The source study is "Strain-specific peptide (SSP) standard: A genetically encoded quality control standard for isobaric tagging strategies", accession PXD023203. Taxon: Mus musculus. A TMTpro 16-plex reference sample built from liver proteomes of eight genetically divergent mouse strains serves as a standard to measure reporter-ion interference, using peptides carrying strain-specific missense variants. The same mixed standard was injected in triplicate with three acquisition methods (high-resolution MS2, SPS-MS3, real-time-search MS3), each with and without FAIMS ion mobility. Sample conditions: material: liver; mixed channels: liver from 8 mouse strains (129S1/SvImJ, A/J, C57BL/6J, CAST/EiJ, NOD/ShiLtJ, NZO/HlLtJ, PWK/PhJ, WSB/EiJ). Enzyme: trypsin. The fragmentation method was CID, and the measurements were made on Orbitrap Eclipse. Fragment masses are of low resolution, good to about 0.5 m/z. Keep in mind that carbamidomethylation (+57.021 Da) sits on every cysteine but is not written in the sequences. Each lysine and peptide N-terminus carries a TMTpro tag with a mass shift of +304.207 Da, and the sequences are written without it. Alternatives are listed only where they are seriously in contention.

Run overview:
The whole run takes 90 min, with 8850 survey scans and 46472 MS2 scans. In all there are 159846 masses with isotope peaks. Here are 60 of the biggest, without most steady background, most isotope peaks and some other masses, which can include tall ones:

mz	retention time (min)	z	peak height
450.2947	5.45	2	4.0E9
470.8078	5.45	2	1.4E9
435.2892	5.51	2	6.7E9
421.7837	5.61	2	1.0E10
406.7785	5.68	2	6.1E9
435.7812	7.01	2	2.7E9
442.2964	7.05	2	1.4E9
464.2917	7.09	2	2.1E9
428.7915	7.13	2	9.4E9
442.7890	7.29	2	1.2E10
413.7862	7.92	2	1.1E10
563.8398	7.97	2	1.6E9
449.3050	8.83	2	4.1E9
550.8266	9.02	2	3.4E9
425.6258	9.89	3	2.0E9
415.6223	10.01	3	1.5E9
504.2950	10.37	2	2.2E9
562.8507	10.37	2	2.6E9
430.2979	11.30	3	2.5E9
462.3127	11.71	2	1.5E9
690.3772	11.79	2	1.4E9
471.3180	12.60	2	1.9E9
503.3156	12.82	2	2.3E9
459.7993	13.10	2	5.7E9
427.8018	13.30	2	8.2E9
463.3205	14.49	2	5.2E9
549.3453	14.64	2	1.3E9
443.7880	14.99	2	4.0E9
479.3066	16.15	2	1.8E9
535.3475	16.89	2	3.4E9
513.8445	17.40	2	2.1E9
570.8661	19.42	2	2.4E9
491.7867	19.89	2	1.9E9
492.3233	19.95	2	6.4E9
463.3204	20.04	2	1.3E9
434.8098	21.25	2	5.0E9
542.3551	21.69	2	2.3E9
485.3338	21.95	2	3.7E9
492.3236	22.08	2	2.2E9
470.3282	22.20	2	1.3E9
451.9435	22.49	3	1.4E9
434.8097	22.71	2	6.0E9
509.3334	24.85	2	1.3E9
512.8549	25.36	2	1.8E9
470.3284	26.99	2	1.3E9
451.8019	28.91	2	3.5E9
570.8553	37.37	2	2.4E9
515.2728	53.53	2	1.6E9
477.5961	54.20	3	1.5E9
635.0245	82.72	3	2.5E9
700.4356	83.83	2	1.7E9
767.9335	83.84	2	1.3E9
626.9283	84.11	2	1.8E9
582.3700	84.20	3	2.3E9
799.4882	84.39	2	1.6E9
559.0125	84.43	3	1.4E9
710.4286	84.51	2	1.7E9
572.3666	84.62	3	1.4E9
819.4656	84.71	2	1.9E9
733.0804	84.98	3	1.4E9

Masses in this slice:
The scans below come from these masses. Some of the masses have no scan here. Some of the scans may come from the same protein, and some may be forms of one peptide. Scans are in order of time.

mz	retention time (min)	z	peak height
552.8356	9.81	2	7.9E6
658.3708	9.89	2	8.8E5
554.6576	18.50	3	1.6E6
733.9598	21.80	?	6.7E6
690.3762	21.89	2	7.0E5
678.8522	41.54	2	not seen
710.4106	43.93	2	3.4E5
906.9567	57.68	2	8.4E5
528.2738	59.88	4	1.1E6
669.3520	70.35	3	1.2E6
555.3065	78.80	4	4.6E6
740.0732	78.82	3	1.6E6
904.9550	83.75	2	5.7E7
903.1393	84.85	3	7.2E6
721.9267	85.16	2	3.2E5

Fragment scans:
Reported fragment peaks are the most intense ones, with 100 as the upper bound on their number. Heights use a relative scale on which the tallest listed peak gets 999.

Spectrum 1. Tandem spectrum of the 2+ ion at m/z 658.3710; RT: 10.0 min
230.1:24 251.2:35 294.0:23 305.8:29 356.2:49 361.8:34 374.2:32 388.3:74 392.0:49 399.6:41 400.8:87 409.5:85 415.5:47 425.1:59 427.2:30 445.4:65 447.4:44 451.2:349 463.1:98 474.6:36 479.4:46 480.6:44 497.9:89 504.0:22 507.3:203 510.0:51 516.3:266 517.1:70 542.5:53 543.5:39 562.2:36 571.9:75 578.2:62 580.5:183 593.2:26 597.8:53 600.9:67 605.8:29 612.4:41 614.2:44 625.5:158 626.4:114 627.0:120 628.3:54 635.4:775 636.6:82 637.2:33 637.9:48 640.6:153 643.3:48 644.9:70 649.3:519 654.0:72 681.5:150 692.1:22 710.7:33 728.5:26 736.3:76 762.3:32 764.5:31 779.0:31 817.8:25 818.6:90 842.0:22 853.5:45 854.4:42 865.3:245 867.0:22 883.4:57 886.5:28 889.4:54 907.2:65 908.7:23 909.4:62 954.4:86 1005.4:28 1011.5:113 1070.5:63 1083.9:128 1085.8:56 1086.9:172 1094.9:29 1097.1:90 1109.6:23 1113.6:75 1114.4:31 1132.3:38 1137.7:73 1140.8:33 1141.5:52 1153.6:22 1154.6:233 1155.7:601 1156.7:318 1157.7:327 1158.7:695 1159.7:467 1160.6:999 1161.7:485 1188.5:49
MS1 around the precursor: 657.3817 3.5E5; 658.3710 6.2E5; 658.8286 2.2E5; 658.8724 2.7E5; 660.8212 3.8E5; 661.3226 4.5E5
Fragment annotation:
  445.4 b2-H2O
  451.2 y1
  463.1 b2
  578.2 b3
  580.5 y2
  736.3 b5
  853.5 y5
  865.3 b6
  954.4 y6
Call: GTS[Formyl]ASEK
Match probability: 40%
Other contenders: another sequence or form (prob. 60%)
From: Cysteine sulfinic acid decarboxylase (Csad, Q9DBE0), if the peptide is right

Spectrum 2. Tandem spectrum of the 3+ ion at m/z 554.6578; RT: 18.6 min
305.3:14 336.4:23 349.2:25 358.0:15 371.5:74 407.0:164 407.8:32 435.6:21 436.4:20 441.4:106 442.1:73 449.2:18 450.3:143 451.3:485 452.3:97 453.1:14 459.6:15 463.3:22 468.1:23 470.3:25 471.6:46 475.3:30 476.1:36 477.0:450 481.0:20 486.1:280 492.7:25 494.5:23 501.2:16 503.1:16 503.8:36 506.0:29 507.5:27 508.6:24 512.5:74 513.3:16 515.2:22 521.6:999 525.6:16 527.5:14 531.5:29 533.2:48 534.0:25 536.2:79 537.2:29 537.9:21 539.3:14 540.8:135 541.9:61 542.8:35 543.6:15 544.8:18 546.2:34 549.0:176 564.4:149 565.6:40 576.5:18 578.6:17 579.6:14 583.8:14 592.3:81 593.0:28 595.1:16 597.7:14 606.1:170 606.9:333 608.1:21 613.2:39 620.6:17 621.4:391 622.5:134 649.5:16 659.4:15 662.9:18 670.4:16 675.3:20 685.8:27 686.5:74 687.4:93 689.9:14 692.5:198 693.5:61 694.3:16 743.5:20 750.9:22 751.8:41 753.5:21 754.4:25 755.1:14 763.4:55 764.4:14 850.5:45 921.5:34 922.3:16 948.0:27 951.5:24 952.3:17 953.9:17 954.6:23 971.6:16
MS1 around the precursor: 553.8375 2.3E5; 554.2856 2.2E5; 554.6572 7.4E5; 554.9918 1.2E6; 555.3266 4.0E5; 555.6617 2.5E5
Fragment annotation:
  407.0 b6 2+
  441.4 b7-H2O 2+
  450.3 b7 2+
  451.3 y1
  452.3 y1 isotope
  477.0 b8-H2O 2+
  486.1 b8 2+
  521.6 b9 2+
  540.8 b10-H2O 2+
  549.0 parent-H2O 3+
  564.4 y2
  606.1 b11 2+
  613.2 b3
  621.4 y3
  692.5 y4
  693.5 y4 isotope
  763.4 y5
  764.4 y5 isotope
  850.5 y6
  921.5 y7
Call: NGHGAASAAGLK
Match probability: 99%
From: Ethanolamine-phosphate cytidylyltransferase (Pcyt2, Q922E4)

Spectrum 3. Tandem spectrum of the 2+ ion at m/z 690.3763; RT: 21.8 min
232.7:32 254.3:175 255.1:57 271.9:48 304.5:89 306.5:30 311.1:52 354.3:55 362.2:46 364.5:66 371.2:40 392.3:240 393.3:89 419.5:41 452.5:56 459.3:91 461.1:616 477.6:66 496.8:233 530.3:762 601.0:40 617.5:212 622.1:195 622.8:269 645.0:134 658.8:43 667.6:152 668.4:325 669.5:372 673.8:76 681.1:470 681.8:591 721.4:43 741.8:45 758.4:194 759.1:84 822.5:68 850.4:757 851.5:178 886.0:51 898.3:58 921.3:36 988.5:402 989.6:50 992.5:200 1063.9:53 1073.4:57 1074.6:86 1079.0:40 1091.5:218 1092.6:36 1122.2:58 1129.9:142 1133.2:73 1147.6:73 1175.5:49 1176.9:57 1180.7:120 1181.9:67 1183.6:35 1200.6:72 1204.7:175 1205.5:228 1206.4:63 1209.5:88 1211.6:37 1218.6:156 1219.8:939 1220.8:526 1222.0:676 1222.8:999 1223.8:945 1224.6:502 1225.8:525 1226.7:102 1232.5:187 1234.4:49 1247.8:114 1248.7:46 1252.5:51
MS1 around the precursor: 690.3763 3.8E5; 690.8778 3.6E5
Fragment annotation:
  371.2 y3-NH3
  392.3 b1
  393.3 b1 isotope
  459.3 y4
  530.3 y5
  681.8 parent-H2O 2+
  721.4 b4
  758.4 y7
  822.5 a5
  850.4 b5
  851.5 b5 isotope
  988.5 y9
  989.6 y9 isotope
  992.5 b7
  1091.5 b8
  1092.6 b8 isotope
  1205.5 b9
  1206.4 b9 isotope
Call: STEVEAAVNR
Match probability: 99%
From: Ferritin light chain 1 (Ftl1, P29391)

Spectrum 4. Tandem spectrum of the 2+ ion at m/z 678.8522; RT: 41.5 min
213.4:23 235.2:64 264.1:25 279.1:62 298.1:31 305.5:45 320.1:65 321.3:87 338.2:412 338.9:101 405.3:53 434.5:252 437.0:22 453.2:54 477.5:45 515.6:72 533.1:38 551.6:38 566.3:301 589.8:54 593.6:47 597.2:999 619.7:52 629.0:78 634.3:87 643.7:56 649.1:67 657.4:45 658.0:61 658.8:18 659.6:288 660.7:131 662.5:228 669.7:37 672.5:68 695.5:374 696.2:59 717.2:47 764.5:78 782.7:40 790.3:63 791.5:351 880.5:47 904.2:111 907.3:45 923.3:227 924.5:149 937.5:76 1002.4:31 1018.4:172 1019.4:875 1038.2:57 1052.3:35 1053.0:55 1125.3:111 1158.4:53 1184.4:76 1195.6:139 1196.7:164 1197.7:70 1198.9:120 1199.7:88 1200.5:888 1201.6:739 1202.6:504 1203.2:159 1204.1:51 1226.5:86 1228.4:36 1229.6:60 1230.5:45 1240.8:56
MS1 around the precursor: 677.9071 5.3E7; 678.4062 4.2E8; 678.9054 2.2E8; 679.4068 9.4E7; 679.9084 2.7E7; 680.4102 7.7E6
Fragment annotation:
  321.3 y2-NH3
  338.2 y2
  434.5 b1
  453.2 y3
  533.1 b2
  566.3 y4
  634.3 a3
  662.5 b3
  695.5 y5
  791.5 b4
  923.3 y7
  924.5 y7 isotope
  1019.4 b6
Call: EVEEIDRY
Match probability: 99%
From: Phosphoenolpyruvate carboxykinase, cytosolic [GTP] (Pck1, Q9Z2V4)

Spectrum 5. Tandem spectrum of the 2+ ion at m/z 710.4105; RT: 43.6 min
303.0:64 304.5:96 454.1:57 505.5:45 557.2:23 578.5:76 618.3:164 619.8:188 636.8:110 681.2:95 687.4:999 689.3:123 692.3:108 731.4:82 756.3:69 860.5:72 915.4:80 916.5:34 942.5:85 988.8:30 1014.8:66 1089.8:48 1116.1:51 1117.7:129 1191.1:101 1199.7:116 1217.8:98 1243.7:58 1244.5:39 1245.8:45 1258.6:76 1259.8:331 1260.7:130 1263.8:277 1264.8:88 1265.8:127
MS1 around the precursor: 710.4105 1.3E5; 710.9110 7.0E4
Fragment annotation:
  303.0 y2
  505.5 b2
  618.3 b3
  689.3 y5
  731.4 b4
  860.5 b5
  915.4 y7
  916.5 y7 isotope
  988.8 b6
  1117.7 b7
  1245.8 b8
Call: TVIIT[Formyl]QEQR
Match probability: 90%
From: Phosphoenolpyruvate carboxykinase, cytosolic [GTP] (Pck1, Q9Z2V4)

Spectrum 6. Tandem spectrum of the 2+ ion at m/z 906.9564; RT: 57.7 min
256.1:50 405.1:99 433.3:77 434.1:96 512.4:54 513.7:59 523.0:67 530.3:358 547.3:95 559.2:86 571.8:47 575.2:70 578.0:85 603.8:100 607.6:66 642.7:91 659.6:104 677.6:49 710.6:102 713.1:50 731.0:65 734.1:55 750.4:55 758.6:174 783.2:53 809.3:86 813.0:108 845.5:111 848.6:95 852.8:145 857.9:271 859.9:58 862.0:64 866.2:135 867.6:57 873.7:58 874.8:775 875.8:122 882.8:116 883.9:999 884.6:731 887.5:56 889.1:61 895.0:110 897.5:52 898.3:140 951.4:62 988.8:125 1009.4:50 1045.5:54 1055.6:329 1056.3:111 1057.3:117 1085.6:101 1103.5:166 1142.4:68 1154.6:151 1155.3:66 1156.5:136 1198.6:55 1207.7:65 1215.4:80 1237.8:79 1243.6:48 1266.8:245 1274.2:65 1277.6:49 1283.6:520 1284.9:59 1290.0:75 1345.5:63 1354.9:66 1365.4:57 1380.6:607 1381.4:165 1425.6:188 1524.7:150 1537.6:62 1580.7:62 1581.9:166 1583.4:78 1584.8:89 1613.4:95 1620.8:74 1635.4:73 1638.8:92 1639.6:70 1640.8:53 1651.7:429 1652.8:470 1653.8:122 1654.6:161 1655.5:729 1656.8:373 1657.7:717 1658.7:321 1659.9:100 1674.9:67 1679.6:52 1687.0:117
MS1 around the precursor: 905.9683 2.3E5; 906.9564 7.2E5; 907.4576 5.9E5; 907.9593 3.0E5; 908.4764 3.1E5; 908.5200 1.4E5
Relative to scan 3, this peptide measures about 433.16 Da heavier. Recurring here: that scan's y5. Shifted by that mass: scan 3's b4 to 1154.6 (b7 here), b5 to 1283.6 (b8 here), b7 to 1425.6 (b10 here), b8 to 1524.7 (b11 here), b9 to 1638.8 (b12 here).
Fragment annotation:
  405.1 a1
  433.3 b1
  530.3 y5
  547.3 b2
  887.5 y8
  1055.6 b6
  1085.6 y10-H2O
  1103.5 y10
  1154.6 b7
  1283.6 b8
  1380.6 y12
  1381.4 y12 isotope
  1425.6 b10
  1524.7 b11
  1620.8 b12-H2O
  1638.8 b12
Call: QNYS[Formyl]TEVEAAVNR
Match probability: 75%
Other contenders: QNYST[Formyl]EVEAAVNR (prob. 10%)
These differ only in where the modification sits.
From: Ferritin light chain 1 (Ftl1, P29391)

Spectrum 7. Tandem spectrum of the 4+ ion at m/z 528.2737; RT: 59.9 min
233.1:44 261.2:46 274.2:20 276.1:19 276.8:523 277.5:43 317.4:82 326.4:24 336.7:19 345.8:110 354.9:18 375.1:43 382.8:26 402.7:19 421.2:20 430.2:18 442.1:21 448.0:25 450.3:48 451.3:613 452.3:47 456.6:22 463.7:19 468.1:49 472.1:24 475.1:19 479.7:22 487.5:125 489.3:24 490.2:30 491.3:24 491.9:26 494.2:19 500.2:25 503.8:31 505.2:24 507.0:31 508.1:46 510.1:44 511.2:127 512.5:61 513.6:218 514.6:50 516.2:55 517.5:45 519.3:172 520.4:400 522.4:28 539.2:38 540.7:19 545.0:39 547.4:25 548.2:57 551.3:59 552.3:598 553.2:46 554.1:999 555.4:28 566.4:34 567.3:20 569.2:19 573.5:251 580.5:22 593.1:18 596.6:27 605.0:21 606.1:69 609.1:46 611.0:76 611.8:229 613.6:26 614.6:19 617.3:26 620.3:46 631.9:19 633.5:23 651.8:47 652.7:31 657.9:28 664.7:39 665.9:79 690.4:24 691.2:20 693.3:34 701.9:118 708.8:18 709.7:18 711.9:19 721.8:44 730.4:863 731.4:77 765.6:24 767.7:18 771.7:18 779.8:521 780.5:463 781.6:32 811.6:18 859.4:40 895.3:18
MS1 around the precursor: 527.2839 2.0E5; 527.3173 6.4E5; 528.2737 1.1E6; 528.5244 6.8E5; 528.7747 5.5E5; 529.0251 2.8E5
Fragment annotation: none
Call: none found

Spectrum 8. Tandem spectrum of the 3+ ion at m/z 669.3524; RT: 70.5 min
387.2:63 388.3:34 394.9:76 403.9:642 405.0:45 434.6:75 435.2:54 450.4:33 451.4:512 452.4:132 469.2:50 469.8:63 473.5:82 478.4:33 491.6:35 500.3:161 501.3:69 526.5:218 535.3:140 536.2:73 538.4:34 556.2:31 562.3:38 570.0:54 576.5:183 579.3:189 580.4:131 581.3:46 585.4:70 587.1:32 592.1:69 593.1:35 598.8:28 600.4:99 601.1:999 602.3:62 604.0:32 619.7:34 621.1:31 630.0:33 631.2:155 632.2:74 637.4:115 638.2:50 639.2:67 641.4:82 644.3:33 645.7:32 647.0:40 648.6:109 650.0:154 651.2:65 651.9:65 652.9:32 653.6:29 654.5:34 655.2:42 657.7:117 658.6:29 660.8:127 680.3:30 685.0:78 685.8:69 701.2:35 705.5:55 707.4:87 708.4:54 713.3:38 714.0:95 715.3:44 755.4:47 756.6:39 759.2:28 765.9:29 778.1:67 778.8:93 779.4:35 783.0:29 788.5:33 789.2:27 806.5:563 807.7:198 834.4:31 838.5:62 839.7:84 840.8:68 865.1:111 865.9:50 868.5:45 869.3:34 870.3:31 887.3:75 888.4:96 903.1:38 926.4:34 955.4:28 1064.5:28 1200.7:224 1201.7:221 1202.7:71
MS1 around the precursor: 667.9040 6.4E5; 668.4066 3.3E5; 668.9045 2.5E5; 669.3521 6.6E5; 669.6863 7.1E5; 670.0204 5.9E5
Fragment annotation:
  403.9 y4 2+
  451.4 y1
  452.4 y1 isotope
  526.5 y6 2+ or b7-H2O 2+
  535.3 b7 2+
  579.3 b2-H2O
  601.1 b8 2+
  714.0 b10 2+
  755.4 b4
  778.8 b11 2+
  806.5 y4
  807.7 y4 isotope
  868.5 b5
  1200.7 b8
Call: EYSALSNMPEEK
Match probability: 99%
From: Glutamyl aminopeptidase (Enpep, P16406)

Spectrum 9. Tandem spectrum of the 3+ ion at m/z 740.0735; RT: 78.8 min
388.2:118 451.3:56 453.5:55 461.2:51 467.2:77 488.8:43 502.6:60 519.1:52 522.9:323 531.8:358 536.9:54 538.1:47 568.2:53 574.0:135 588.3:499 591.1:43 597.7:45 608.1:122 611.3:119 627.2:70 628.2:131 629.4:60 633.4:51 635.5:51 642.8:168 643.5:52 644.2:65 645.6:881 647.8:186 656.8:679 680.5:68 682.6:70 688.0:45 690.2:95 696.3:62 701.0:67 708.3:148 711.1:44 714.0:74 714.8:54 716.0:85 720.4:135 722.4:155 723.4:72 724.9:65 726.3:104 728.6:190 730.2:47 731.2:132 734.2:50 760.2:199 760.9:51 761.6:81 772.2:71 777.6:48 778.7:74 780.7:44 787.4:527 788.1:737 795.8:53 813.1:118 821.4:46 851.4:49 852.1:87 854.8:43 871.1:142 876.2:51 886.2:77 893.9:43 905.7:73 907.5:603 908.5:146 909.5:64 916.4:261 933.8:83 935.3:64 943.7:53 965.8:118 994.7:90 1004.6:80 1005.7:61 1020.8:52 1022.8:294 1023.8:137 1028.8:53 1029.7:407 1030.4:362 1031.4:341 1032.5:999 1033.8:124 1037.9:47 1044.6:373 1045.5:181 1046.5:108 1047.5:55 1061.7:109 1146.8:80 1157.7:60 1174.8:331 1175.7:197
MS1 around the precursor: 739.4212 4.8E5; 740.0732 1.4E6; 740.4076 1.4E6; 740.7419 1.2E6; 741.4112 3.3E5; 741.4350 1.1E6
Fragment annotation:
  388.2 y3
  522.9 y8 2+
  588.3 b8 2+
  608.1 y10 2+
  611.3 b13 3+
  643.5 y11 2+
  656.8 b9 2+
  787.4 b11 2+
  907.5 y7
  908.5 y7 isotope
  965.8 b14 2+
  1004.6 b6
  1005.7 b6 isotope
  1022.8 b15 2+
  1044.6 y8
  1045.5 y8 isotope
  1061.7 b7
  1157.7 y9
  1174.8 b8
  1175.7 b8 isotope
Call: RPYVIAGLHFDQEVNR
Match probability: 99%
From: Ethanolamine-phosphate cytidylyltransferase (Pcyt2, Q922E4)

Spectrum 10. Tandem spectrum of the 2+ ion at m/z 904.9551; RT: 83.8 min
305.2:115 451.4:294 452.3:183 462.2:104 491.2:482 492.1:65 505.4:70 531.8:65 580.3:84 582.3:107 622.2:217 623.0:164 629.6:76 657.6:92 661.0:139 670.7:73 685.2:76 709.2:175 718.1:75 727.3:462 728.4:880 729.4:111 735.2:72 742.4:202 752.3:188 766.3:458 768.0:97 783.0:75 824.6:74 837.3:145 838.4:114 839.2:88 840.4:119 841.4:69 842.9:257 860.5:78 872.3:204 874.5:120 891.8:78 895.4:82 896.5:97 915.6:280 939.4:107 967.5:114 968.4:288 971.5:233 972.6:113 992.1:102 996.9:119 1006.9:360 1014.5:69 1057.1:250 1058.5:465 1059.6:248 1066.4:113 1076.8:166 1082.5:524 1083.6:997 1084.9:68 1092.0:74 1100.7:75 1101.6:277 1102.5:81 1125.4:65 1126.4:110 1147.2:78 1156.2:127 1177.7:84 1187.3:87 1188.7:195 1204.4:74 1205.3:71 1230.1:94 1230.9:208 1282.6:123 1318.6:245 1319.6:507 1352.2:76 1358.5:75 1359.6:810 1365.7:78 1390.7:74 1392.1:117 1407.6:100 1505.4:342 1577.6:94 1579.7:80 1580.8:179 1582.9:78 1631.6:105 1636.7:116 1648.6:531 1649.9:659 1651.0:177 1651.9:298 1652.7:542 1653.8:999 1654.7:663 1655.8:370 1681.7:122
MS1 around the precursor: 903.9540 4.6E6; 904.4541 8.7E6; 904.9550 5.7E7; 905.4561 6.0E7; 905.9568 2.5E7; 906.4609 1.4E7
Fragment annotation:
  451.4 y1
  491.2 b1
  492.1 b1 isotope
  580.3 y2
  622.2 b2
  709.2 b3
  727.3 y3
  824.6 y4-H2O
  967.5 b5
  971.5 y5
  972.6 y5 isotope
  1082.5 b6
  1100.7 y6
  1318.6 y8
  1358.5 b8
Call: WMSEEDFEK
Match probability: 99%
From: Phosphoenolpyruvate carboxykinase, cytosolic [GTP] (Pck1, Q9Z2V4)

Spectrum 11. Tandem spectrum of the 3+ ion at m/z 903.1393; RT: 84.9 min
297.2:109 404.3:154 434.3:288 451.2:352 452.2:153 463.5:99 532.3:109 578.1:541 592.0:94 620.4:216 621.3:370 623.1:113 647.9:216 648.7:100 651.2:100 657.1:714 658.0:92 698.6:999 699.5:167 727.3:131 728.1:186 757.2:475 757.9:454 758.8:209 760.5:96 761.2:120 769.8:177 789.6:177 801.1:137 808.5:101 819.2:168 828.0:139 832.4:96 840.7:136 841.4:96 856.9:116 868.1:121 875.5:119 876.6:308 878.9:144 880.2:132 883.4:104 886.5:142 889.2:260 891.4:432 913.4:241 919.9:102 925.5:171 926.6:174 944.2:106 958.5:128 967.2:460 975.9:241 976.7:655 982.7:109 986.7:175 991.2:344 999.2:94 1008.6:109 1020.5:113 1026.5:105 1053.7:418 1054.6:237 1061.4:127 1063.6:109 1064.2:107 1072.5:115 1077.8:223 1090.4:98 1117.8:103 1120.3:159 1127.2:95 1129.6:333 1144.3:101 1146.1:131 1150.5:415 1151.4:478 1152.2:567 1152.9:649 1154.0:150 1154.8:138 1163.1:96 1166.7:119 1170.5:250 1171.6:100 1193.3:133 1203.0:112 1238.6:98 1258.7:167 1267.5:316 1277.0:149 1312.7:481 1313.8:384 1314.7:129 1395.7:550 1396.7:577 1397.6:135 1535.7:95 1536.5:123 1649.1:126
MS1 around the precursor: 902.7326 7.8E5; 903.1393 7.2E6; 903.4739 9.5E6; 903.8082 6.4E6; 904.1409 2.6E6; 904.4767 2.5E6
Fragment annotation:
  404.3 b1
  434.3 y3-NH3
  451.2 y3
  532.3 b3
  647.9 b11-H2O 2+
  657.1 b11 2+
  698.6 y12 2+
  727.3 y5
  760.5 b13-H2O 2+
  828.0 y15 2+
  832.4 b15-H2O 2+
  841.4 b15 2+
  889.2 b16-H2O 2+
  913.4 y7
  926.6 b17 2+
  991.2 b18 2+
  1026.5 y8
  1053.7 b8
  1054.6 b8 isotope
  1063.6 b19-H2O 2+
  1072.5 b19 2+
  1120.3 b20-H2O 2+
  1152.9 y22 2+
  1170.5 y10
  1171.6 y10 isotope
  1203.0 b21 2+
  1267.5 b22 2+
  1312.7 b11
  1313.8 b11 isotope
  1395.7 y12
  1396.7 y12 isotope
Call: VAGPQPAQTGTPQGSLGEYLFER
Match probability: 99%
From: a variant or close relative of Ferritin light chain 1 (Ftl1, P29391)

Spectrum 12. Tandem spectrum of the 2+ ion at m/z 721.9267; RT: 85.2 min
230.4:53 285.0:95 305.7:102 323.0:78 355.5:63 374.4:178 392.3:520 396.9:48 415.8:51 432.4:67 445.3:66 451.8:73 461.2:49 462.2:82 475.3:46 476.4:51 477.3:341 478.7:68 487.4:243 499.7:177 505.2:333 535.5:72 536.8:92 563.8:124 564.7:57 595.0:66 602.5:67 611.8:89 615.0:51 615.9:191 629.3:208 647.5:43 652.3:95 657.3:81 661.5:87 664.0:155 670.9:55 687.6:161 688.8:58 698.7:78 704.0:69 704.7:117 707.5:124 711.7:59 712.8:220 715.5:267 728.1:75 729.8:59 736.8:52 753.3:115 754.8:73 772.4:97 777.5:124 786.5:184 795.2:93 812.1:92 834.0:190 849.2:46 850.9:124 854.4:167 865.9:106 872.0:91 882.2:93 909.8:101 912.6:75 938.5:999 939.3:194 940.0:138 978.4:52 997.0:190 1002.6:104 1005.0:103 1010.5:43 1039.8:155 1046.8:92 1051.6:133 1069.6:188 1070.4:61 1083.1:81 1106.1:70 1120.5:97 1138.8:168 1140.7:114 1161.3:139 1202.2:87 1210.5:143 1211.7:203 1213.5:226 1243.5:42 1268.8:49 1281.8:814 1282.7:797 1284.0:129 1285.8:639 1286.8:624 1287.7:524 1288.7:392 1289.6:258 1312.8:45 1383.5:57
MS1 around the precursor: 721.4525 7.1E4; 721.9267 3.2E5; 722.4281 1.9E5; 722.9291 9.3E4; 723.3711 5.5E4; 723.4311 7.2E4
Fragment annotation:
  374.4 y4
  392.3 b1
  445.3 y5
  477.3 a2
  505.2 b2
  602.5 b3
  687.6 a4
  712.8 parent-H2O 2+
  715.5 b4
  938.5 y9
  939.3 y9 isotope
  1051.6 y10
  1069.6 b7
  1070.4 b7 isotope
  1140.7 b8
  1211.7 b9
  1268.8 b10
Call: SIPIPWAAAGR
Match probability: 99%
From: Transferrin receptor protein 2 (Tfr2, Q9JKX3)

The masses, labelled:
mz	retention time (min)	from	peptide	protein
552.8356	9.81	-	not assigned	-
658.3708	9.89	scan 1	GTS[Formyl]ASEK (only a guess)	Csad, if the peptide is right
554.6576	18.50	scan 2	NGHGAASAAGLK	Pcyt2
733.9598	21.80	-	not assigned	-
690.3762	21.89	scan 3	STEVEAAVNR	Ftl1
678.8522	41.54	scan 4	EVEEIDRY	Pck1
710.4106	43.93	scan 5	TVIIT[Formyl]QEQR	Pck1
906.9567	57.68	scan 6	QNYS[Formyl]TEVEAAVNR (site uncertain)	Ftl1
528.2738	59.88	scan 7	not assigned	-
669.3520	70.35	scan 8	EYSALSNMPEEK	Enpep
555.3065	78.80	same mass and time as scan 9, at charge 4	RPYVIAGLHFDQEVNR	Pcyt2
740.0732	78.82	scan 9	RPYVIAGLHFDQEVNR	Pcyt2
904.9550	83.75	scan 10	WMSEEDFEK	Pck1
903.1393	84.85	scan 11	VAGPQPAQTGTPQGSLGEYLFER	a variant or close relative of Ftl1
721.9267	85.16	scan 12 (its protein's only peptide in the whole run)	SIPIPWAAAGR	Tfr2 (rests on one peptide)

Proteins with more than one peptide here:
- Scans 2 and 9: 2 peptides of Ethanolamine-phosphate cytidylyltransferase (Pcyt2, Q922E4). These scans cover residues 4-15 and 260-275 of its 404 residues.
- Scans 3, 6 and 11: 3 peptides of Ferritin light chain 1 (Ftl1, P29391) or of its close relatives.
- Scans 4, 5 and 10: 3 peptides of Phosphoenolpyruvate carboxykinase, cytosolic [GTP] (Pck1, Q9Z2V4). These scans cover residues 92-100, 116-124 and 588-595 of its 622 residues.